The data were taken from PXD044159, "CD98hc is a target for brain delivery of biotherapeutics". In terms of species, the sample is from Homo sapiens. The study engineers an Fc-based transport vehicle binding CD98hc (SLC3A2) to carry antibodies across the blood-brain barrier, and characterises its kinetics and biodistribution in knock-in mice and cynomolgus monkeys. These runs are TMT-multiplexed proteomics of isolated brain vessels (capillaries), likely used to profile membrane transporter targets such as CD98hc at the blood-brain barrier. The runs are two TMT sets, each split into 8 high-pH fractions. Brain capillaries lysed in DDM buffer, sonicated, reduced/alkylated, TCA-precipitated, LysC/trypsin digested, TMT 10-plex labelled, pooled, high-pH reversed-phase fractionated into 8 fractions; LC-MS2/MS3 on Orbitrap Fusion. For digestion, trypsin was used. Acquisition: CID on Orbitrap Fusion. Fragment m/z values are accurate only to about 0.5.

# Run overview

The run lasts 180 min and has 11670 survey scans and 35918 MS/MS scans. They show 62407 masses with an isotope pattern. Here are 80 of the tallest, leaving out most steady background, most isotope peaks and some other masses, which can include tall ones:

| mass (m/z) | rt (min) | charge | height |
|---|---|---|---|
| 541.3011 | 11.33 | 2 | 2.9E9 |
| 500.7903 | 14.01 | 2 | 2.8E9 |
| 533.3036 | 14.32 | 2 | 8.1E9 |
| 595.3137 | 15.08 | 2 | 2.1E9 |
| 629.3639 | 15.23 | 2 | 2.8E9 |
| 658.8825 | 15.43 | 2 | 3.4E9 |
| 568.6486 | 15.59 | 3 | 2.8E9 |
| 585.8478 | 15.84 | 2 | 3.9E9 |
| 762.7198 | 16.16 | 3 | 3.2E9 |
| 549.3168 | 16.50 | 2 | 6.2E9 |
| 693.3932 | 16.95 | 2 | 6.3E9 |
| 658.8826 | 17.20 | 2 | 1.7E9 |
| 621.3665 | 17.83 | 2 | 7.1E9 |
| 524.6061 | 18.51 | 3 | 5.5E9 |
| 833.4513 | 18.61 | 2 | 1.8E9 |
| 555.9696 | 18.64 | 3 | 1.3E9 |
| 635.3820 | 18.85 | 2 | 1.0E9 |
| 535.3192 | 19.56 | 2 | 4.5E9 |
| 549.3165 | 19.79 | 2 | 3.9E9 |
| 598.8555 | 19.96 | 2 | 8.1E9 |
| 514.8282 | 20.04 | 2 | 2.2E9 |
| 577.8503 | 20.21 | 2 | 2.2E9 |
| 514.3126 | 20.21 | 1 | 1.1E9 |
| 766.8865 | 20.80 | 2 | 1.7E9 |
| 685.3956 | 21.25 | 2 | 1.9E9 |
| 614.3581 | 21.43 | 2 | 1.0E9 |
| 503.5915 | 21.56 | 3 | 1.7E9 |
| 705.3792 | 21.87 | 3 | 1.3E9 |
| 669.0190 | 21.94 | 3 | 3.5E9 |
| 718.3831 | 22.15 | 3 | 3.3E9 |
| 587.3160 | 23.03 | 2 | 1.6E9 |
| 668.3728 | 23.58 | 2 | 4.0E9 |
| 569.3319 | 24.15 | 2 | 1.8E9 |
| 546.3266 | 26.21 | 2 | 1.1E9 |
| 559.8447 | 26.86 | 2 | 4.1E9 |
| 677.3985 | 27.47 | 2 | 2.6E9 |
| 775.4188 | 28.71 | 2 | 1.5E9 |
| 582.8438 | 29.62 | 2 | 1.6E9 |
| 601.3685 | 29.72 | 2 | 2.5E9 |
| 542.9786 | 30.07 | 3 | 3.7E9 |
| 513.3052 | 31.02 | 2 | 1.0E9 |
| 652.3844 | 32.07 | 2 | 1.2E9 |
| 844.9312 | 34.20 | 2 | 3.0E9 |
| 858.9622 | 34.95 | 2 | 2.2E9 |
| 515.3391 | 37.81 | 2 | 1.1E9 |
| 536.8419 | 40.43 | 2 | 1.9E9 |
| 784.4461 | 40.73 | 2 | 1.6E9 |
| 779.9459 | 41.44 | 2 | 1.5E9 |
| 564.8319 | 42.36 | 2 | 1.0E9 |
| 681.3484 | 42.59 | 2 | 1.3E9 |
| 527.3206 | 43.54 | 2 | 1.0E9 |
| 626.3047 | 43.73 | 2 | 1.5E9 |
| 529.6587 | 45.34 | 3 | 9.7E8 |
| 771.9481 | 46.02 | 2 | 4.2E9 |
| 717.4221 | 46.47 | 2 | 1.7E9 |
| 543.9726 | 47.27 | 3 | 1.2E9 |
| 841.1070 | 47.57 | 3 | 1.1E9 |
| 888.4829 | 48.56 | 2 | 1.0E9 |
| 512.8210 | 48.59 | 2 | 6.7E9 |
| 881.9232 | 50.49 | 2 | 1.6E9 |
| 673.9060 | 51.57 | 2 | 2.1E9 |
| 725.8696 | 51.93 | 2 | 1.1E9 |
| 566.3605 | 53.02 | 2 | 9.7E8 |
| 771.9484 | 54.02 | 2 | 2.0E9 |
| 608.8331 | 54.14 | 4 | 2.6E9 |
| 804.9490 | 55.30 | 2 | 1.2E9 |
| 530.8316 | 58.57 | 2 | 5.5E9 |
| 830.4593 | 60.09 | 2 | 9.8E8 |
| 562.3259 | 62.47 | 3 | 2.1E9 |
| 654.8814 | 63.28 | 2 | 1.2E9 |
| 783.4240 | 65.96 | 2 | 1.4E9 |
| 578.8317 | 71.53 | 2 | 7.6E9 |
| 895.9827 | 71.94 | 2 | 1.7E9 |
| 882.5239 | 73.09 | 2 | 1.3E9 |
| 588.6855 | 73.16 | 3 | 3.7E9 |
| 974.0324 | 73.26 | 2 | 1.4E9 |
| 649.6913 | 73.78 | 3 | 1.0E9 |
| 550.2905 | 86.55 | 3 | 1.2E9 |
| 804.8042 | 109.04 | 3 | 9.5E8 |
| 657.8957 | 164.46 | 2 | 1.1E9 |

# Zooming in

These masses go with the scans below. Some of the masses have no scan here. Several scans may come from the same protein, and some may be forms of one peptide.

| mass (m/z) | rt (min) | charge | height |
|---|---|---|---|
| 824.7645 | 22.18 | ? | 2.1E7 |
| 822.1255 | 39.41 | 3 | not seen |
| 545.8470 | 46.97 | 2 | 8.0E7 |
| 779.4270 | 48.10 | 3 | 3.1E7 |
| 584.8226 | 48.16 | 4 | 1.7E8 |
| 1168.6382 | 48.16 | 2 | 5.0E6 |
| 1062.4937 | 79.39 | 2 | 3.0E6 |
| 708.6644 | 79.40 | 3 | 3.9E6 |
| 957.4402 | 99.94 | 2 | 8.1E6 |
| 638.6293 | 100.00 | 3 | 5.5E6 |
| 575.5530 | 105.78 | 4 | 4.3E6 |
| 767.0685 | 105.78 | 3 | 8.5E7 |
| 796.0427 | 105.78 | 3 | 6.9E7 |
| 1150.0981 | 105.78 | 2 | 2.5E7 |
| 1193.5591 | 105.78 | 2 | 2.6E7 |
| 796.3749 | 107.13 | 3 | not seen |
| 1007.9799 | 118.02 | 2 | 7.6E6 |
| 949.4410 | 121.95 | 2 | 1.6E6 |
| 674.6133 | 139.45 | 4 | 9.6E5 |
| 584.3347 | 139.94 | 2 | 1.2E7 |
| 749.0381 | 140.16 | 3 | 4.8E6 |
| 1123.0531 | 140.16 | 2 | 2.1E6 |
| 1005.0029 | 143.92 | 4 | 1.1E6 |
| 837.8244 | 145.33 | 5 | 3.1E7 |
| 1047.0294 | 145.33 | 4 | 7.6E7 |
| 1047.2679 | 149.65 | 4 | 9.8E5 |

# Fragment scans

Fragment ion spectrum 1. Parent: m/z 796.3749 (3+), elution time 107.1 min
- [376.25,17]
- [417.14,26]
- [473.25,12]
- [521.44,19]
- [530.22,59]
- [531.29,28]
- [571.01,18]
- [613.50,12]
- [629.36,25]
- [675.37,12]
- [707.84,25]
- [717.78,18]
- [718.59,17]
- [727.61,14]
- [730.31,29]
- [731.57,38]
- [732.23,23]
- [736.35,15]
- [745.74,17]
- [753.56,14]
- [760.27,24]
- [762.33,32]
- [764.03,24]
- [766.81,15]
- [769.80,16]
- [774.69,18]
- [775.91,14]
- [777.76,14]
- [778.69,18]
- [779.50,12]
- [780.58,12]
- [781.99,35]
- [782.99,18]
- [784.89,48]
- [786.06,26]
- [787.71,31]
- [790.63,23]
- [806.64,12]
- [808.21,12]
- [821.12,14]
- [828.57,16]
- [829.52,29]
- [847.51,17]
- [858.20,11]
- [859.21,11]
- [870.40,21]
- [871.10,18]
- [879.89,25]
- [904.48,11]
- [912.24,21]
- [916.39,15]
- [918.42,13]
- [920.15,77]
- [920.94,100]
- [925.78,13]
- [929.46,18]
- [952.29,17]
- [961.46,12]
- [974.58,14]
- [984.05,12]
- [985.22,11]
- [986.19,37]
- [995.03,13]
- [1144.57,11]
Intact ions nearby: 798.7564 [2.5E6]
Explained peaks: 417.14 (y3), 530.22 (y4), 531.29 (y4 isotope), 629.36 (y5), 707.84 (b10^2), 730.31 (y6), 736.35 (b11^2 or y13-H2O^2), 790.63 (precursor-H2O^3), 829.52 (b12^2), 879.89 (b13^2), 916.39 (y7), 929.46 (b14^2), 986.19 (b15^2), 1144.57 (y10)
Ranked matches: {"[TMT6plex]-VYC[Carbamidomethyl]DMN[Deamidated]TENGGWTVIQNR": "55%", "[TMT6plex]-VYC[Carbamidomethyl]DMNTEN[Deamidated]GGWTVIQNR": "20%", "something unlisted": "25%"}
The doubt is over which residue is modified.
Source protein: Fibrinogen beta chain (FGB, P02675), if the peptide is right

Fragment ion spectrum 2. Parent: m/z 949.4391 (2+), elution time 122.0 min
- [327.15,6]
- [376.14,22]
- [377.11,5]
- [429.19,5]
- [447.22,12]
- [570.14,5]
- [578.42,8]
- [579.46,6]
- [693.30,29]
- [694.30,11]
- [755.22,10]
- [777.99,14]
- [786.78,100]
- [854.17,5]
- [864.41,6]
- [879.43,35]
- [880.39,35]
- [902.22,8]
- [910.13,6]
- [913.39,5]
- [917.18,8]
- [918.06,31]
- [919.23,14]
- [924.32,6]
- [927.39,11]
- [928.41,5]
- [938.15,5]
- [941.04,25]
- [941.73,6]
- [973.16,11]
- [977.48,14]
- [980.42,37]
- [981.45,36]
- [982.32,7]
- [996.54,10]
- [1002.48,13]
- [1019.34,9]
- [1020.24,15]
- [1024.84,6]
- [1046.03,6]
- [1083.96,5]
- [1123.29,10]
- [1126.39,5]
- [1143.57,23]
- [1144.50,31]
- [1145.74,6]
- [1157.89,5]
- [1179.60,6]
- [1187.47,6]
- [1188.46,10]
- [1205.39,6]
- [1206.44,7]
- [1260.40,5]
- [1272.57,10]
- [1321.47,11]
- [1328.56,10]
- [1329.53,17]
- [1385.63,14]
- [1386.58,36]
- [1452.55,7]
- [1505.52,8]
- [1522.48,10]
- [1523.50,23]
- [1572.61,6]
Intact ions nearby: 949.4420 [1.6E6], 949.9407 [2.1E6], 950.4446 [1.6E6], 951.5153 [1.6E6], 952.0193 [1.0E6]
Explained peaks: 327.15 (b2), 376.14 (y1), 377.11 (y1 isotope), 429.19 (y2-H2O), 447.22 (y2), 570.14 (b4), 578.42 (y3), 693.30 (y4), 694.30 (y4 isotope), 755.22 (b6), 786.78 (y11^2), 879.43 (y5), 980.42 (y6), 1019.34 (b8), 1126.39 (y7-NH3), 1143.57 (y7), 1187.47 (b9-H2O), 1188.46 (b9-NH3), 1205.39 (b9), 1328.56 (y9), 1385.63 (y10), 1505.52 (b12-NH3), 1522.48 (b12)
Ranked matches: {"YYWGGQYTWDMAK[TMT6plex]": "99%"}
Source protein: Fibrinogen beta chain (FGB, P02675)

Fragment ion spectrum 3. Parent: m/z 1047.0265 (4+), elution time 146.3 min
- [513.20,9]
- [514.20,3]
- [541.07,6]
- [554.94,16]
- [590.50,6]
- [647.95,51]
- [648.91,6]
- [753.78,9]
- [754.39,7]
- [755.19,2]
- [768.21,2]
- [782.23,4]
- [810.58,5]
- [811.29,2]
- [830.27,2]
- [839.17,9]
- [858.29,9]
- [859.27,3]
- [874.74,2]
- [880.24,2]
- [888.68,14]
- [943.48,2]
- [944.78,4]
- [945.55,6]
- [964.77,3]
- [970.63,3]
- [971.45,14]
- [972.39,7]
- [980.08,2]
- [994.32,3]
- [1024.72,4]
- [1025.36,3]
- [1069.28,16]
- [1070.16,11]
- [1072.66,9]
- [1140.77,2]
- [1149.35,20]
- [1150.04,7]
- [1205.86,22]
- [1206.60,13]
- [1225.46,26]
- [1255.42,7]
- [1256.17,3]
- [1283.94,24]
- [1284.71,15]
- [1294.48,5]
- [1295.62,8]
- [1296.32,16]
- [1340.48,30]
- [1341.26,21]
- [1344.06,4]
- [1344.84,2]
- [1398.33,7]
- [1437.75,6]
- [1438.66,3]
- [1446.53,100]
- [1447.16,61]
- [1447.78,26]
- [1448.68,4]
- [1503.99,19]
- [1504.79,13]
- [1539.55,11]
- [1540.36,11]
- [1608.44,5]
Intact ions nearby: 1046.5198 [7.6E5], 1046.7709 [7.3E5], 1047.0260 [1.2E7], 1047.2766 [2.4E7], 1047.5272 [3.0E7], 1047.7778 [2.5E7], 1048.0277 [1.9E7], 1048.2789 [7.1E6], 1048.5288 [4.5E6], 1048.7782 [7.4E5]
Explained peaks: 513.20 (b3), 514.20 (b3 isotope), 554.94 (b9^2), 590.50 (b10^2), 647.95 (b11^2), 753.78 (b13^2), 810.58 (b14^2), 839.17 (b15^2), 858.29 (b7), 859.27 (b7 isotope), 888.68 (b16^2), 971.45 (b8), 972.39 (b8 isotope), 1069.28 (y18^2), 1149.35 (y19^2), 1205.86 (y20^2), 1206.60 (y10-NH3), 1255.42 (y21^2), 1283.94 (y22^2), 1294.48 (b11), 1340.48 (y23^2), 1446.53 (y25^2), 1503.99 (y26^2), 1539.55 (y27^2)
Ranked matches: {"[TMT6plex]-APDAGGC[Carbamidomethyl]LHADPDLGVLC[Carbamidomethyl]PTGC[Carbamidomethyl]QLQEALLQQERPIR": "90%"}
Source protein: Fibrinogen beta chain (FGB, P02675)

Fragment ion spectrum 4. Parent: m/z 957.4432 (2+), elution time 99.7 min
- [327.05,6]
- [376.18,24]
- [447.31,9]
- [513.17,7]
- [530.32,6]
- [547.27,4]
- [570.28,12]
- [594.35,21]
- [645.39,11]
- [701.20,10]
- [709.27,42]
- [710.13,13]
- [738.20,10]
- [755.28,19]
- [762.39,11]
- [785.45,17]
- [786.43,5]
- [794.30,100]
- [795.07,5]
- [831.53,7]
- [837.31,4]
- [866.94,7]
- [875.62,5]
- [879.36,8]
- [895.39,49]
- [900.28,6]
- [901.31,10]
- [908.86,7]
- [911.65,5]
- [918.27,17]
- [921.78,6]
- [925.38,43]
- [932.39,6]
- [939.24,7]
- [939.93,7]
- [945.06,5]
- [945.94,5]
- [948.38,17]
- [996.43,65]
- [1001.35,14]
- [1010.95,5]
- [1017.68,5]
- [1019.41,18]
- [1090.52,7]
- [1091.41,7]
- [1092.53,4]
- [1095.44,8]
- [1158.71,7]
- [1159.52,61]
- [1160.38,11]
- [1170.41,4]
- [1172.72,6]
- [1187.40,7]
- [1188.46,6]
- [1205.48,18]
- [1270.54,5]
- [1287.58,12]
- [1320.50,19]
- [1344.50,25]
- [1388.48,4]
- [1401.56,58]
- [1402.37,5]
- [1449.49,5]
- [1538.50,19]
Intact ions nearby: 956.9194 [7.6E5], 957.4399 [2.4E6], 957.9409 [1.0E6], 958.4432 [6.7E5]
Relative to scan 2, the neutral mass is about 16.01 Da heavier. The peaks in common include scan 2's b2, b4, b6, b8, b9, y1 and y2. Moved by the same mass: scan 2's b12 to 1538.50, y3 to 594.35, y4 to 709.27, y5 to 895.39, y6 to 996.43.
Explained peaks: 327.05 (b2), 376.18 (y1), 447.31 (y2), 513.17 (b3), 570.28 (b4), 594.35 (y3), 701.20 (y10^2), 709.27 (y4), 710.13 (y4 isotope), 738.20 (b6-NH3), 755.28 (b6), 785.45 (y11-H2O^2), 794.30 (y11^2), 895.39 (y5), 900.28 (b7-H2O), 901.31 (b7-NH3), 918.27 (b7), 948.38 (precursor-H2O^2), 996.43 (y6), 1001.35 (b8-H2O), 1019.41 (b8), 1159.52 (y7), 1160.38 (y7 isotope), 1187.40 (b9-H2O), 1205.48 (b9), 1270.54 (y8-NH3), 1287.58 (y8), 1320.50 (b10), 1344.50 (y9), 1401.56 (y10), 1402.37 (y10 isotope), 1449.49 (b11-H2O), 1538.50 (b12)
Ranked matches: {"YYWGGQYTWDM[Oxidation]AK[TMT6plex]": "99%"}
Source protein: Fibrinogen beta chain (FGB, P02675)

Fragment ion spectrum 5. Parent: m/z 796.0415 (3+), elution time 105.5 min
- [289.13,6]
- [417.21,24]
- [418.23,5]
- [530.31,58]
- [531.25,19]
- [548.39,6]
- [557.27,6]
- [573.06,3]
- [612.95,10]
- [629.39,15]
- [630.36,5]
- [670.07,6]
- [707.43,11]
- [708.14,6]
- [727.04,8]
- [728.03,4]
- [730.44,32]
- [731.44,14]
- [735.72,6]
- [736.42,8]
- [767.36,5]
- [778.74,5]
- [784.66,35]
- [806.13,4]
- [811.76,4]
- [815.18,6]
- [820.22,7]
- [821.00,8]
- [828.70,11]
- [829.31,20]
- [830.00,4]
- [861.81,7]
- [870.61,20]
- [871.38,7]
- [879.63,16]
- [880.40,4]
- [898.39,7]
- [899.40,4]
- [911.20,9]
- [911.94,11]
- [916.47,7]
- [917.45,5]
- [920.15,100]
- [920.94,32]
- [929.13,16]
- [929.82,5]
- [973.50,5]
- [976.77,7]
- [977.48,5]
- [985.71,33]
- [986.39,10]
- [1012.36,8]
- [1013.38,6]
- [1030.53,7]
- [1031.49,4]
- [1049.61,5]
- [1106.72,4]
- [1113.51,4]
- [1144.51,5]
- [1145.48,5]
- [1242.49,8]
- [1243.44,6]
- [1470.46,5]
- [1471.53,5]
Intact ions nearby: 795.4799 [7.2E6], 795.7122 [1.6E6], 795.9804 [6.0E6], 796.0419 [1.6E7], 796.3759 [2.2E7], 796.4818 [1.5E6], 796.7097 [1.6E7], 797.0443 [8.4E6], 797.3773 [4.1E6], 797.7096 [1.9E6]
Explained peaks: 289.13 (y2), 417.21 (y3), 418.23 (y3 isotope), 530.31 (y4), 531.25 (y4 isotope), 629.39 (y5), 630.36 (y5 isotope), 707.43 (b10^2), 730.44 (y6), 731.44 (y6 isotope), 767.36 (b4), 829.31 (b12^2), 870.61 (b13-H2O^2), 879.63 (b13^2), 898.39 (b5), 899.40 (b5 isotope), 916.47 (y7), 917.45 (y7 isotope), 920.15 (b14-H2O^2), 929.13 (b14^2), 973.50 (y8), 985.71 (b15^2), 1012.36 (b6), 1013.38 (b6 isotope), 1030.53 (y9), 1031.49 (y9 isotope), 1049.61 (b16^2), 1106.72 (b17^2), 1113.51 (b7), 1144.51 (y10), 1242.49 (b8), 1243.44 (b8 isotope)
Ranked matches: {"[TMT6plex]-VYC[Carbamidomethyl]DMNTENGGWTVIQNR": "99%"}
Source protein: Fibrinogen beta chain (FGB, P02675)

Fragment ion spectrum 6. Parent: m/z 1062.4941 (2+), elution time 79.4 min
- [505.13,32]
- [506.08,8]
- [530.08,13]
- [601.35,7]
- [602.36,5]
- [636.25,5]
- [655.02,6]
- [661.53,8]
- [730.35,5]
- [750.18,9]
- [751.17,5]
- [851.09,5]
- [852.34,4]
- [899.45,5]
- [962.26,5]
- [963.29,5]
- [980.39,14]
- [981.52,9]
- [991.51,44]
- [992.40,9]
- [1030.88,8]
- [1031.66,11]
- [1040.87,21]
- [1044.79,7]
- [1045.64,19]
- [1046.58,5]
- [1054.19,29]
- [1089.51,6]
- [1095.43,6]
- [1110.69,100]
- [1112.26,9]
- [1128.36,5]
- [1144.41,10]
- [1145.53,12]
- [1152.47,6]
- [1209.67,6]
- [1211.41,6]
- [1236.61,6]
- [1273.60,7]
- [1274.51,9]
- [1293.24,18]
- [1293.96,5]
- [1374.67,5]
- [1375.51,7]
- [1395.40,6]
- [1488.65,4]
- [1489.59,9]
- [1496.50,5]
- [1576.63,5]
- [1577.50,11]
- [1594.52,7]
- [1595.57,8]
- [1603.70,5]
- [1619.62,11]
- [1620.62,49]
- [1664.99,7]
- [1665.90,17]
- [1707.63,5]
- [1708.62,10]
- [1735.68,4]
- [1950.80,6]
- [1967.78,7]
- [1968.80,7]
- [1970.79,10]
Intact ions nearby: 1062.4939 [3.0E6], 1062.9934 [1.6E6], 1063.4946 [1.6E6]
Relative to scan 5, the neutral mass is about 262.13 Da lighter. The peaks in common include scan 5's y4, y6 and y10. Moved by the same mass: scan 5's b4 to 505.13 (b2 here), b5 to 636.25 (b3 here), b6 to 750.18 (b4 here), b8 to 980.39 (b6 here).
Explained peaks: 505.13 (b2), 506.08 (b2 isotope), 530.08 (y4), 636.25 (b3), 730.35 (y6), 750.18 (b4), 751.17 (b4 isotope), 899.45 (y7-NH3), 962.26 (b6-H2O), 963.29 (b6-NH3), 980.39 (b6), 981.52 (b6 isotope), 1054.19 (precursor-NH3^2), 1144.41 (y10), 1273.60 (y11), 1374.67 (y12), 1488.65 (y13), 1576.63 (b12-H2O), 1577.50 (b12-NH3), 1594.52 (b12), 1619.62 (y14), 1707.63 (b13)
Ranked matches: {"[TMT6plex]-C[Carbamidomethyl]DMNTENGGWTVIQNR": "99%"}
Source protein: Fibrinogen beta chain (FGB, P02675)

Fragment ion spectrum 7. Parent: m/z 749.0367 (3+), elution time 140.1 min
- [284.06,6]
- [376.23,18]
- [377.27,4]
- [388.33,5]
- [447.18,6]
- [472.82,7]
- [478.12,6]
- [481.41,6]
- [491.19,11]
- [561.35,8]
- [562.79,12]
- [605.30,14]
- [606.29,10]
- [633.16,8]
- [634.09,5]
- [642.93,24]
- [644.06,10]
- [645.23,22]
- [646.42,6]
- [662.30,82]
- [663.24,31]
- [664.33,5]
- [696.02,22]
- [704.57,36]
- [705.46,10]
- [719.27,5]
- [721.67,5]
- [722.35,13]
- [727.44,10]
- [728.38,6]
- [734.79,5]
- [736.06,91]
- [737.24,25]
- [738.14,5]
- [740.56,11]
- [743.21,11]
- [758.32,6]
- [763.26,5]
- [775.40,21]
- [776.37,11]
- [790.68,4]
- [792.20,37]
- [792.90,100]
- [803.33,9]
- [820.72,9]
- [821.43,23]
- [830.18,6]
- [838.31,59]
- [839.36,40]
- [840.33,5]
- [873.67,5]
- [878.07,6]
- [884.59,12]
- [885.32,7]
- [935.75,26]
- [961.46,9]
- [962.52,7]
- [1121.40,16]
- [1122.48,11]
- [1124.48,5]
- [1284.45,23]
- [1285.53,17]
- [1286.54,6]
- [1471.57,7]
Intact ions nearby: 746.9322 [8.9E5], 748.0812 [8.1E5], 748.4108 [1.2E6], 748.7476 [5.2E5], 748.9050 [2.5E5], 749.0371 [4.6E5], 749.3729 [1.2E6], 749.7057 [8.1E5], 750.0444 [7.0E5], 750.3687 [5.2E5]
Explained peaks: 376.23 (y1), 377.27 (y1 isotope), 388.33 (y5^2), 481.41 (y6^2), 491.19 (y2 or b2-NH3), 561.35 (b8^2), 562.79 (y7^2), 605.30 (y3), 642.93 (b9^2), 645.23 (y4-NH3), 646.42 (y4-NH3 isotope), 662.30 (y4), 663.24 (y4 isotope), 704.57 (y10^2), 736.06 (b10^2), 743.21 (precursor-H2O^3), 758.32 (y5-NH3), 775.40 (y5), 776.37 (y5 isotope), 792.20 (b11^2), 820.72 (b12^2), 838.31 (b5), 839.36 (b5 isotope), 878.07 (b13^2), 935.75 (b14^2), 961.46 (y6), 962.52 (y6 isotope), 1121.40 (b8), 1122.48 (b8 isotope), 1124.48 (y7), 1284.45 (b9), 1285.53 (b9 isotope)
Ranked matches: {"[TMT6plex]-N[Deamidated]YC[Carbamidomethyl]GLPGEYWLGNDK[TMT6plex]": "95%"}
Source protein: Fibrinogen beta chain (FGB, P02675)

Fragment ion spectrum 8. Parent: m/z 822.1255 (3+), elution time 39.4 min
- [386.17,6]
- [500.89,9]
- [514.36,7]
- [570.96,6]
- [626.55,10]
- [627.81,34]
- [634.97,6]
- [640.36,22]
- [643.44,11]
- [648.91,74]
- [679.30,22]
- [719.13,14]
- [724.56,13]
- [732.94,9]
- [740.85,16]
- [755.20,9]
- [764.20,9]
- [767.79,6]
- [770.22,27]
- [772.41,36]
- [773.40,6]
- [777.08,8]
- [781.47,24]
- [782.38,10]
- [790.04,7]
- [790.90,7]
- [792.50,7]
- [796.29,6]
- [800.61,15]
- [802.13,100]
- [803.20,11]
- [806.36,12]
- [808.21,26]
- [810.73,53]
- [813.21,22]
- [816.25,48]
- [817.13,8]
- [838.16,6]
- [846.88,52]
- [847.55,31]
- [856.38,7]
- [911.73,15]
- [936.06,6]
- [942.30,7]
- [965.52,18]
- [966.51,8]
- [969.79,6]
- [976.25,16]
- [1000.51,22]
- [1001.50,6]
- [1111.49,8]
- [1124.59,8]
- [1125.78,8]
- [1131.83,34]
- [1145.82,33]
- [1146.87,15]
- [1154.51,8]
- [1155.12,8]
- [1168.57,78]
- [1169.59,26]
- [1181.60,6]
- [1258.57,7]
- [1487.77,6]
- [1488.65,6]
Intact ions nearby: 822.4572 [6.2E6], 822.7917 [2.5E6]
Explained peaks: 500.89 (y10^2), 514.36 (b2), 570.96 (b8^2), 643.44 (b3), 648.91 (b9^2), 732.94 (b11^2), 764.20 (b20^3), 772.41 (b4), 773.40 (b4 isotope), 781.47 (b12^2), 806.36 (y8), 816.25 (precursor-H2O^3), 838.16 (y17-H2O^2), 846.88 (y17^2), 911.73 (y18^2), 976.25 (y19^2), 1000.51 (y10), 1001.50 (y10 isotope), 1145.82 (b20^2), 1168.57 (y12), 1169.59 (y12 isotope)
Ranked matches: {"K[TMT6plex]REEAPSLRPAPPPISGGGYR": "90%"}
Source protein: Fibrinogen beta chain (FGB, P02675)

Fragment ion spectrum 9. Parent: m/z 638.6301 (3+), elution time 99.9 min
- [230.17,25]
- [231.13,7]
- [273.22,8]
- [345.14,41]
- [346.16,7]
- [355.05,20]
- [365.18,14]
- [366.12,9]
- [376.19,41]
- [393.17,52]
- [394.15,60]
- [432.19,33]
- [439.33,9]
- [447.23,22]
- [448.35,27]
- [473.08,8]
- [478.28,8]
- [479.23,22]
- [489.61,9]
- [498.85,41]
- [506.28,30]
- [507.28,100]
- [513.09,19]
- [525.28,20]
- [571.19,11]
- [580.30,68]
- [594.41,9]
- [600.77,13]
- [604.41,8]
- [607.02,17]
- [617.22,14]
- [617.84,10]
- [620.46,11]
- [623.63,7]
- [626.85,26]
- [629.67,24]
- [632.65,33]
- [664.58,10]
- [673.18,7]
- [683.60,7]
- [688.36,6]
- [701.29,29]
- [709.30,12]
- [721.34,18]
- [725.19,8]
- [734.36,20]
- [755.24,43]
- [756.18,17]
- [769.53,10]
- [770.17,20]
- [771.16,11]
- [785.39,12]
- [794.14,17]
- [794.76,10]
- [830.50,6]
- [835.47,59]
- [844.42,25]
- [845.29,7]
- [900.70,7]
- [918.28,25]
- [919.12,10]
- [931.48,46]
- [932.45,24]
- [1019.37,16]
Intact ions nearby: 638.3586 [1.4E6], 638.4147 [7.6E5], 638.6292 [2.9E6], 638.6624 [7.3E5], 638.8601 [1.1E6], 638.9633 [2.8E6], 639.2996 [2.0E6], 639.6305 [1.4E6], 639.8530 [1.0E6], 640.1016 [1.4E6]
The same neutral mass as scan 4, in a different charge state and at about the same time. The peaks in common include that scan's b6, b7, b8, y1, y2, y4, y10^2 and y11^2.
Explained peaks: 376.19 (y1), 447.23 (y2), 448.35 (y5^2), 498.85 (y6^2), 513.09 (b3), 580.30 (y7^2), 594.41 (y3 or b9-H2O^2), 632.65 (precursor-H2O^3), 673.18 (y9^2), 701.29 (y10^2), 709.30 (y4), 725.19 (b11-H2O^2), 734.36 (b11^2), 755.24 (b6), 756.18 (b6 isotope), 794.76 (y11^2), 918.28 (b7), 919.12 (b7 isotope), 1019.37 (b8)
Ranked matches: {"YYWGGQYTWDM[Oxidation]AK[TMT6plex]": "99%"}
Source protein: Fibrinogen beta chain (FGB, P02675)

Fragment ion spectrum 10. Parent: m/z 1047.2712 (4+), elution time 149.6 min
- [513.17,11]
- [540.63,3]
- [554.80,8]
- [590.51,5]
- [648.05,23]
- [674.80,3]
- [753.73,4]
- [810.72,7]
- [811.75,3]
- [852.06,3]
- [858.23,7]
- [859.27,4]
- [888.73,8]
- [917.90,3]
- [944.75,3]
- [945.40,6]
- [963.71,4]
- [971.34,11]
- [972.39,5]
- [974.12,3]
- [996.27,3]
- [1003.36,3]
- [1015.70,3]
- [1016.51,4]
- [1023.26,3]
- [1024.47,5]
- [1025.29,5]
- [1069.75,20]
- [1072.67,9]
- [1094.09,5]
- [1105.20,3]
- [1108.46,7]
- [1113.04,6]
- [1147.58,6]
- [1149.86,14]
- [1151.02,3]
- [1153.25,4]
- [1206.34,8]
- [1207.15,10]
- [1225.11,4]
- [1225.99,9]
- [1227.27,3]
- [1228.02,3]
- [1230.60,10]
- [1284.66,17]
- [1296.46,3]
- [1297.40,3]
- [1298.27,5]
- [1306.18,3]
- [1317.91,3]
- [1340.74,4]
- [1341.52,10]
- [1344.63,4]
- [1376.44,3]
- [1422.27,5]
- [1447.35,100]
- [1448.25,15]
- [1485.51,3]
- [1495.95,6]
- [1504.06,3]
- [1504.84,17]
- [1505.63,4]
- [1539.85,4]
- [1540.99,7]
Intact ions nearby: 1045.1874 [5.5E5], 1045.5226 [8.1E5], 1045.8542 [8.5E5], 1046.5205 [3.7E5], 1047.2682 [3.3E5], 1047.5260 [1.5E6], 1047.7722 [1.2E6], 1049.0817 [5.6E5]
Explained peaks: 513.17 (b3), 554.80 (b9^2), 648.05 (b11^2), 858.23 (b7), 859.27 (b7 isotope), 888.73 (b16^2 or y23-NH3^3), 971.34 (b8), 972.39 (b8 isotope), 1069.75 (y18^2), 1072.67 (y28^3), 1108.46 (b9), 1149.86 (y19^2), 1206.34 (y20^2), 1296.46 (b23^2), 1340.74 (y23^2), 1504.06 (y26^2), 1539.85 (y27^2)
Ranked matches: {"[TMT6plex]-APDAGGC[Carbamidomethyl]LHADPDLGVLC[Carbamidomethyl]PTGC[Carbamidomethyl]QLQEALLQQ[Deamidated]ERPIR": "30%", "[TMT6plex]-APDAGGC[Carbamidomethyl]LHADPDLGVLC[Carbamidomethyl]PTGC[Carbamidomethyl]QLQEALLQ[Deamidated]QERPIR": "25%", "[TMT6plex]-APDAGGC[Carbamidomethyl]LHADPDLGVLC[Carbamidomethyl]PTGC[Carbamidomethyl]QLQ[Deamidated]EALLQQERPIR": "15%", "[TMT6plex]-APDAGGC[Carbamidomethyl]LHADPDLGVLC[Carbamidomethyl]PTGC[Carbamidomethyl]Q[Deamidated]LQEALLQQERPIR": "10%", "something unlisted": "20%"}
The doubt is over which residue is modified.
Source protein: Fibrinogen beta chain (FGB, P02675), if the peptide is right

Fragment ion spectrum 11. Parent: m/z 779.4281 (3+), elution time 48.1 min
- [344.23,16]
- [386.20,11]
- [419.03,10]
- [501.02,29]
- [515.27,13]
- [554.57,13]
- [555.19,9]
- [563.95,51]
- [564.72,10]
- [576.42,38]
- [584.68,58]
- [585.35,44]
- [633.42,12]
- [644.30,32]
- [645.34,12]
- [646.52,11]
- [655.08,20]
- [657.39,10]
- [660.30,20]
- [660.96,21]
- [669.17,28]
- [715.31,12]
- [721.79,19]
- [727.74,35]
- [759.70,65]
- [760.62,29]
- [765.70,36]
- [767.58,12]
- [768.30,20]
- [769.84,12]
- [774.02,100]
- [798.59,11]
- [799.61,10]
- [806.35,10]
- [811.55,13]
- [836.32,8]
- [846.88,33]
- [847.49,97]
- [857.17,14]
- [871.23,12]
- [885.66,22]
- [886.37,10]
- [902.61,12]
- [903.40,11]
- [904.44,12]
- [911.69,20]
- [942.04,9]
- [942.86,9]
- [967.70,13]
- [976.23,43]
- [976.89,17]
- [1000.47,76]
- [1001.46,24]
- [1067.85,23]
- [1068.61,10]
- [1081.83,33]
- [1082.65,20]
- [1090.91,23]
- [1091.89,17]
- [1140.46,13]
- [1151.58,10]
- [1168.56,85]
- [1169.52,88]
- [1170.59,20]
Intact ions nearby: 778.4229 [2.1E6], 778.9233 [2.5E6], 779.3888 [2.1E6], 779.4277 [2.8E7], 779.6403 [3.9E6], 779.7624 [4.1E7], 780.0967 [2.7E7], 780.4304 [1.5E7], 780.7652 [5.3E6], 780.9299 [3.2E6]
Compared with scan 8, this peptide measures about 128.09 Da lighter. Recurring here: that scan's y8, y10, y10^2, y17^2, y18^2 and y19^2. Moved by the same mass, divided by the ion's charge: scan 8's b2 to 386.20 (b1 here), b3 to 515.27 (b2 here), b4 to 644.30 (b3 here), b11^2 to 669.17 (b10^2 here), b20^2 to 1081.83 (b19^2 here).
Explained peaks: 386.20 (b1), 501.02 (y10^2), 515.27 (b2), 584.68 (y12^2), 633.42 (b9^2), 644.30 (b3), 645.34 (b3 isotope), 669.17 (b10^2), 715.31 (b4), 765.70 (b12^2), 806.35 (y8), 811.55 (y16^2), 846.88 (y17^2), 871.23 (b14^2), 886.37 (y9-NH3), 911.69 (y18^2), 976.23 (y19^2), 1000.47 (y10), 1001.46 (y10 isotope), 1081.83 (b19^2), 1151.58 (b8-NH3 or y12-NH3), 1168.56 (y12 or b8)
Ranked matches: {"[TMT6plex]-REEAPSLRPAPPPISGGGYR": "99%"}
Source protein: Fibrinogen beta chain (FGB, P02675)

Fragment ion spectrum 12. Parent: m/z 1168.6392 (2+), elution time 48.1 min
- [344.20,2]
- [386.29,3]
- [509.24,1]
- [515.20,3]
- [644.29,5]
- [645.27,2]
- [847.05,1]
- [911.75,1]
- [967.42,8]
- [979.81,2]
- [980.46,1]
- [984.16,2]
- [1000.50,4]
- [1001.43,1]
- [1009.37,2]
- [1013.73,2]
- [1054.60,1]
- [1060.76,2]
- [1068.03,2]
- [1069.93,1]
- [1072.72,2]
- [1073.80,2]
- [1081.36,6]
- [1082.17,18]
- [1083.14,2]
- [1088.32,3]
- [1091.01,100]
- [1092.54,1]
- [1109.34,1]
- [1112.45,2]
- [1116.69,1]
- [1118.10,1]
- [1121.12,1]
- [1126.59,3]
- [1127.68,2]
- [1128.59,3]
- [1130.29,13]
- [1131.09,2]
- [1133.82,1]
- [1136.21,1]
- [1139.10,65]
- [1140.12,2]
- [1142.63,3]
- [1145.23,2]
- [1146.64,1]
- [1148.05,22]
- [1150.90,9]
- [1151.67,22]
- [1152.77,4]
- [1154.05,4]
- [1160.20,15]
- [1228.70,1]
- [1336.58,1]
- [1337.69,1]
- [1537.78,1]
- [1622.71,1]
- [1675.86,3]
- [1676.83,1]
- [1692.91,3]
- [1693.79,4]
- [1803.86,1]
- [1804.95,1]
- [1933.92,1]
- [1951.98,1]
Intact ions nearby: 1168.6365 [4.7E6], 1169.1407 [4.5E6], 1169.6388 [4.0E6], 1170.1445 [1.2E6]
The same neutral mass as scan 11, at another charge and at about the same time. The peaks in common include scan 11's b1, b2, b3 and y10.
Explained peaks: 386.29 (b1), 509.24 (y5), 515.20 (b2), 644.29 (b3), 645.27 (b3 isotope), 967.42 (y19-H2O^2 or y19-NH3^2), 1000.50 (y10), 1001.43 (y10 isotope), 1151.67 (b8-NH3), 1152.77 (b8-NH3 isotope), 1675.86 (y17-NH3), 1676.83 (y17-NH3 isotope), 1692.91 (y17)
Ranked matches: {"[TMT6plex]-REEAPSLRPAPPPISGGGYR": "90%"}
Source protein: Fibrinogen beta chain (FGB, P02675)

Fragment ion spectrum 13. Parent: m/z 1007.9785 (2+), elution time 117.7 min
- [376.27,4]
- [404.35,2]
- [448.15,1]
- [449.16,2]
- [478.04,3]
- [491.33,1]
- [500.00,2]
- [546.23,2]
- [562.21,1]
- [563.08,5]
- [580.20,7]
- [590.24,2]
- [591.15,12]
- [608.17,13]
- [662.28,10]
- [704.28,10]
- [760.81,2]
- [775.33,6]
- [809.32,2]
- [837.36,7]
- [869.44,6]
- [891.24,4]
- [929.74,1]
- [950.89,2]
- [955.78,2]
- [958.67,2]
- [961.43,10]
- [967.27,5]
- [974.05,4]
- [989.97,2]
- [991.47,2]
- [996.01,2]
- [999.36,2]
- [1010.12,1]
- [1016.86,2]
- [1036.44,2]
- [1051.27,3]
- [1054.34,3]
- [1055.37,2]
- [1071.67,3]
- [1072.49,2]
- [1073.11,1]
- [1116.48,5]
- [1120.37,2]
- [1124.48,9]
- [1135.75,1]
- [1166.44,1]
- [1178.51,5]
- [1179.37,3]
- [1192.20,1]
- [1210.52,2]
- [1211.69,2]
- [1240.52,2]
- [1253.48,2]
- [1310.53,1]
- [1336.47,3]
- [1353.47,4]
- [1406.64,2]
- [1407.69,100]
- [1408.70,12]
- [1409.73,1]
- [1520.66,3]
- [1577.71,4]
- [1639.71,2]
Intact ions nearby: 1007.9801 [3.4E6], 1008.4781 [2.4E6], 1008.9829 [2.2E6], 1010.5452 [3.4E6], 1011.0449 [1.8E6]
Relative to scan 7, this peptide measures about 230.15 Da lighter. The peaks in common include scan 7's y1, y4, y5, y6, y7 and y10^2. Moved by the same mass: that scan's b5 to 608.17, b8 to 891.24, b9 to 1054.34.
Explained peaks: 376.27 (y1), 478.04 (b4-NH3), 580.20 (a5), 591.15 (b5-NH3), 608.17 (b5), 662.28 (y4), 704.28 (y10^2), 775.33 (y5), 869.44 (y13^2), 891.24 (b8), 961.43 (y6), 1036.44 (b9-H2O), 1054.34 (b9), 1055.37 (b9 isotope), 1124.48 (y7), 1240.52 (b10), 1336.47 (b11-NH3), 1353.47 (b11), 1407.69 (y10), 1408.70 (y10 isotope), 1520.66 (y11), 1577.71 (y12), 1639.71 (b14)
Ranked matches: {"NYC[Carbamidomethyl]GLPGEYWLGNDK[TMT6plex]": "99%"}
Source protein: Fibrinogen beta chain (FGB, P02675)

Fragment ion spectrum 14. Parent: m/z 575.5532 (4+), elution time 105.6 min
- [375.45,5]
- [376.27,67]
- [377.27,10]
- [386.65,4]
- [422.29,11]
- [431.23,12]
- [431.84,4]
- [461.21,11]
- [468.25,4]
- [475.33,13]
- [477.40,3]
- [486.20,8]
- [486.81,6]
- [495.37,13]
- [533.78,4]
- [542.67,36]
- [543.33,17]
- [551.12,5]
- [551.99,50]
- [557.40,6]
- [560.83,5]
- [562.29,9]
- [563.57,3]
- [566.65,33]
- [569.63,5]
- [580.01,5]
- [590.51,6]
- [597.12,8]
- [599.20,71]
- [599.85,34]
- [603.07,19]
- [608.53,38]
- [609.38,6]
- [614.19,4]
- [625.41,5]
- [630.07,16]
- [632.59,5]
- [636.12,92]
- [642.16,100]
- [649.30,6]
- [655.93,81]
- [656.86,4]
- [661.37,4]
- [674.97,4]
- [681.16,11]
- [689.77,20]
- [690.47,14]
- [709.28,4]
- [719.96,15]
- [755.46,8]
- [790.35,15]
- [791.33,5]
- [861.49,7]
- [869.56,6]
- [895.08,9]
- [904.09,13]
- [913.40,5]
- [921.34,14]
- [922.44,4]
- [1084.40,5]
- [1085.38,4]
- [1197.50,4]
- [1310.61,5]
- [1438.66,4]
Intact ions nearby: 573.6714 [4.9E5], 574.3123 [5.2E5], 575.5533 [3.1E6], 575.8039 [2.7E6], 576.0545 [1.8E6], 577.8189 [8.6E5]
Explained peaks: 376.27 (y1), 377.27 (y1 isotope), 431.23 (y6^2), 461.21 (b7^2), 475.33 (y2), 495.37 (y7^2), 533.78 (b8-H2O^2), 542.67 (b8^2), 551.99 (y8^2), 562.29 (y3), 599.20 (b9^2), 608.53 (y9^2), 649.30 (y4), 655.93 (b10^2), 661.37 (b5), 681.16 (y10-H2O^2), 689.77 (y10^2), 719.96 (b11^2), 755.46 (y11^2), 790.35 (b6), 791.33 (b6 isotope), 861.49 (y6), 869.56 (b14^2), 904.09 (b15-H2O^2), 921.34 (b7), 922.44 (b7 isotope), 1084.40 (b8), 1085.38 (b8 isotope), 1197.50 (b9), 1310.61 (b10), 1438.66 (b11)
Ranked matches: {"[TMT6plex]-GGETSEMYLIQPDSSVK[TMT6plex]": "99%"}
Source protein: Fibrinogen beta chain (FGB, P02675)

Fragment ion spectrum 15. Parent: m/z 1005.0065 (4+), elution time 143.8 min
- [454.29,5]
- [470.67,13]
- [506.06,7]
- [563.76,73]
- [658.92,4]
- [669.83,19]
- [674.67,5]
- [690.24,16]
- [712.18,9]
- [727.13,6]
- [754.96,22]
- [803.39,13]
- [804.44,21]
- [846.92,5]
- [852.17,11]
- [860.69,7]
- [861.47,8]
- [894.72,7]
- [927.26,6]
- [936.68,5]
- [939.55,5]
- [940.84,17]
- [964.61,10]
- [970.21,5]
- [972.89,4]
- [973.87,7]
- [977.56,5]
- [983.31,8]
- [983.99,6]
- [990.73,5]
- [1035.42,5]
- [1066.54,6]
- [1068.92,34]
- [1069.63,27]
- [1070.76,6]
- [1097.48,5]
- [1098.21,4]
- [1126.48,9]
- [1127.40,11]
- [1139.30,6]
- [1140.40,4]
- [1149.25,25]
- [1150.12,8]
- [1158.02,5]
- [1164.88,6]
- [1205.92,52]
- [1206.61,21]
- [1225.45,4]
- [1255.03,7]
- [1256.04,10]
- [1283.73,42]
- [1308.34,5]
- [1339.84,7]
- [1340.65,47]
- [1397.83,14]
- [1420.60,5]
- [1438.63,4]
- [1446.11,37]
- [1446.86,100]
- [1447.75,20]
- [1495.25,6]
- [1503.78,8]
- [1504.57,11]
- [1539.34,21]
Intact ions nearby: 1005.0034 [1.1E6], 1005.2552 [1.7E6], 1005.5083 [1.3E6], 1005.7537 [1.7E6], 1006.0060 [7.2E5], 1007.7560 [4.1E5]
Compared with scan 3, this peptide measures about 168.08 Da lighter. The peaks in common include that scan's y19^2, y20^2, y22^2, y23^2, y25^2, y26^2 and y27^2. Moved by the same mass, divided by the ion's charge: scan 3's b7 to 690.24 (b5 here), b8 to 803.39 (b6 here), b9^2 to 470.67 (b7^2 here), b11 to 1126.48 (b9 here), b11^2 to 563.76 (b9^2 here).
Explained peaks: 470.67 (b7^2), 563.76 (b9^2), 669.83 (b11^2), 690.24 (b5), 754.96 (b13^2), 803.39 (b6), 804.44 (b14^2 or y20^3), 964.61 (y25^3), 970.21 (y16^2), 1068.92 (y18^2 or b19^2), 1126.48 (b9), 1149.25 (y19^2), 1205.92 (y20^2), 1206.61 (y10-NH3 or b10-NH3), 1283.73 (y22^2), 1340.65 (y23^2), 1397.83 (b24^2 or y24^2), 1446.11 (y25^2), 1503.78 (y26^2), 1539.34 (y27^2)
Ranked matches: {"[TMT6plex]-DAGGC[Carbamidomethyl]LHADPDLGVLC[Carbamidomethyl]PTGC[Carbamidomethyl]QLQEALLQQERPIR": "90%"}
Source protein: Fibrinogen beta chain (FGB, P02675)

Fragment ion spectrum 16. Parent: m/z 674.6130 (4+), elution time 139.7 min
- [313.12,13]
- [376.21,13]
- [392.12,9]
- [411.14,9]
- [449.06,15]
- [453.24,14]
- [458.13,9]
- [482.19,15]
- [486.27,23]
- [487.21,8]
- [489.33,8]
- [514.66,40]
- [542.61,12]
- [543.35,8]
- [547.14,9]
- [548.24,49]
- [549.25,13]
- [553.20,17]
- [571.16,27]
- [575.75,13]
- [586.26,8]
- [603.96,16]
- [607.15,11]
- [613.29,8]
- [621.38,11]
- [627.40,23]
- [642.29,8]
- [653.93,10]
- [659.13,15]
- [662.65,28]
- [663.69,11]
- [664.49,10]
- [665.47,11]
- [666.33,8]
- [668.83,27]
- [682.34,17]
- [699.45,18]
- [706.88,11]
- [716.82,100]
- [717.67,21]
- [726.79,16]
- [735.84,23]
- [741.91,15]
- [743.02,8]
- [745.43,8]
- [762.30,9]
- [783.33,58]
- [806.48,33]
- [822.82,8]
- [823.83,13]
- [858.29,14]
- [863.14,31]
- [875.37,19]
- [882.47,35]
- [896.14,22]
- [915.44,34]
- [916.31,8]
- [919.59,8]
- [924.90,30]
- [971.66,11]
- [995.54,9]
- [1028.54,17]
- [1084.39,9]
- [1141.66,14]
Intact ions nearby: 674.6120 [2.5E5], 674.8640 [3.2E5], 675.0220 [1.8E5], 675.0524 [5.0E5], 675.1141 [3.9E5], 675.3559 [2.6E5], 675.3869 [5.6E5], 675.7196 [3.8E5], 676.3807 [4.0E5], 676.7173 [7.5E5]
Explained peaks: 376.21 (y1), 548.24 (y3), 549.25 (y3 isotope), 603.96 (y6^2), 613.29 (y11^3), 741.91 (y8^2), 745.43 (b5 or b11^2), 806.48 (y9^2), 858.29 (b6), 863.14 (y10^2), 896.14 (b13^2), 919.59 (y11^2), 971.66 (b7)
Ranked matches: {"[TMT6plex]-MGPTELLIEM[Oxidation]EDWK[TMT6plex]GDK[TMT6plex]": "99%"}
Source protein: Fibrinogen beta chain (FGB, P02675)

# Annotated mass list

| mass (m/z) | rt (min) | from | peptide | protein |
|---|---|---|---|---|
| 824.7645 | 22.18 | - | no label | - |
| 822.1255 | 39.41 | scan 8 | K[TMT6plex]REEAPSLRPAPPPISGGGYR | FGB |
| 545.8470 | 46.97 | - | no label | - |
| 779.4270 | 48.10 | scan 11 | [TMT6plex]-REEAPSLRPAPPPISGGGYR | FGB |
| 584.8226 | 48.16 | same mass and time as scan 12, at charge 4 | [TMT6plex]-REEAPSLRPAPPPISGGGYR | FGB |
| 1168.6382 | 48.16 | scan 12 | [TMT6plex]-REEAPSLRPAPPPISGGGYR | FGB |
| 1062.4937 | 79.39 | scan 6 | [TMT6plex]-C[Carbamidomethyl]DMNTENGGWTVIQNR | FGB |
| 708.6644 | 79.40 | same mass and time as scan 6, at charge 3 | [TMT6plex]-C[Carbamidomethyl]DMNTENGGWTVIQNR | FGB |
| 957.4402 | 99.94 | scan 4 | YYWGGQYTWDM[Oxidation]AK[TMT6plex] | FGB |
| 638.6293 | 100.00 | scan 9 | YYWGGQYTWDM[Oxidation]AK[TMT6plex] | FGB |
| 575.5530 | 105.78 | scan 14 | [TMT6plex]-GGETSEMYLIQPDSSVK[TMT6plex] | FGB |
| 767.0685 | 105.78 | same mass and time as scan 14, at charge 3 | [TMT6plex]-GGETSEMYLIQPDSSVK[TMT6plex] | FGB |
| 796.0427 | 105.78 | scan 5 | [TMT6plex]-VYC[Carbamidomethyl]DMNTENGGWTVIQNR | FGB |
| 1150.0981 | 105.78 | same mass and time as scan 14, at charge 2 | [TMT6plex]-GGETSEMYLIQPDSSVK[TMT6plex] | FGB |
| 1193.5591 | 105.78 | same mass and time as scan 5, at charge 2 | [TMT6plex]-VYC[Carbamidomethyl]DMNTENGGWTVIQNR | FGB |
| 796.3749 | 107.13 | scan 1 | [TMT6plex]-VYC[Carbamidomethyl]DMN[Deamidated]TENGGWTVIQNR (uncertain) | FGB, if the peptide is right |
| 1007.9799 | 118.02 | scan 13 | NYC[Carbamidomethyl]GLPGEYWLGNDK[TMT6plex] | FGB |
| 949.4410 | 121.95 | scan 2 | YYWGGQYTWDMAK[TMT6plex] | FGB |
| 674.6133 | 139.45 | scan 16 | [TMT6plex]-MGPTELLIEM[Oxidation]EDWK[TMT6plex]GDK[TMT6plex] | FGB |
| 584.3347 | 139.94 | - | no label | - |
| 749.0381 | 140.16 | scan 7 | [TMT6plex]-N[Deamidated]YC[Carbamidomethyl]GLPGEYWLGNDK[TMT6plex] | FGB |
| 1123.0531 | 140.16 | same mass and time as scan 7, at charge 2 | [TMT6plex]-N[Deamidated]YC[Carbamidomethyl]GLPGEYWLGNDK[TMT6plex] | FGB |
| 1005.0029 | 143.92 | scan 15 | [TMT6plex]-DAGGC[Carbamidomethyl]LHADPDLGVLC[Carbamidomethyl]PTGC[Carbamidomethyl]QLQEALLQQERPIR | FGB |
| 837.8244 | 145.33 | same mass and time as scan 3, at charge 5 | [TMT6plex]-APDAGGC[Carbamidomethyl]LHADPDLGVLC[Carbamidomethyl]PTGC[Carbamidomethyl]QLQEALLQQERPIR | FGB |
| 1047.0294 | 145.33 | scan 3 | [TMT6plex]-APDAGGC[Carbamidomethyl]LHADPDLGVLC[Carbamidomethyl]PTGC[Carbamidomethyl]QLQEALLQQERPIR | FGB |
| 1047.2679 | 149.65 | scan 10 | [TMT6plex]-APDAGGC[Carbamidomethyl]LHADPDLGVLC[Carbamidomethyl]PTGC[Carbamidomethyl]QLQEALLQQ[Deamidated]ERPIR (only a guess) | FGB, if the peptide is right |

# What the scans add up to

- Scans 2, 3, 4, 5, 6, 7, 8, 9, 11, 12, 13, 14, 15 and 16: 10 peptides of Fibrinogen beta chain (FGB, P02675). These scans cover residues 52-72, 89-124, 248-264, 268-285, 314-328, 335-351 and 446-458 of its 491 residues. Scans 1 and 10 may belong here too.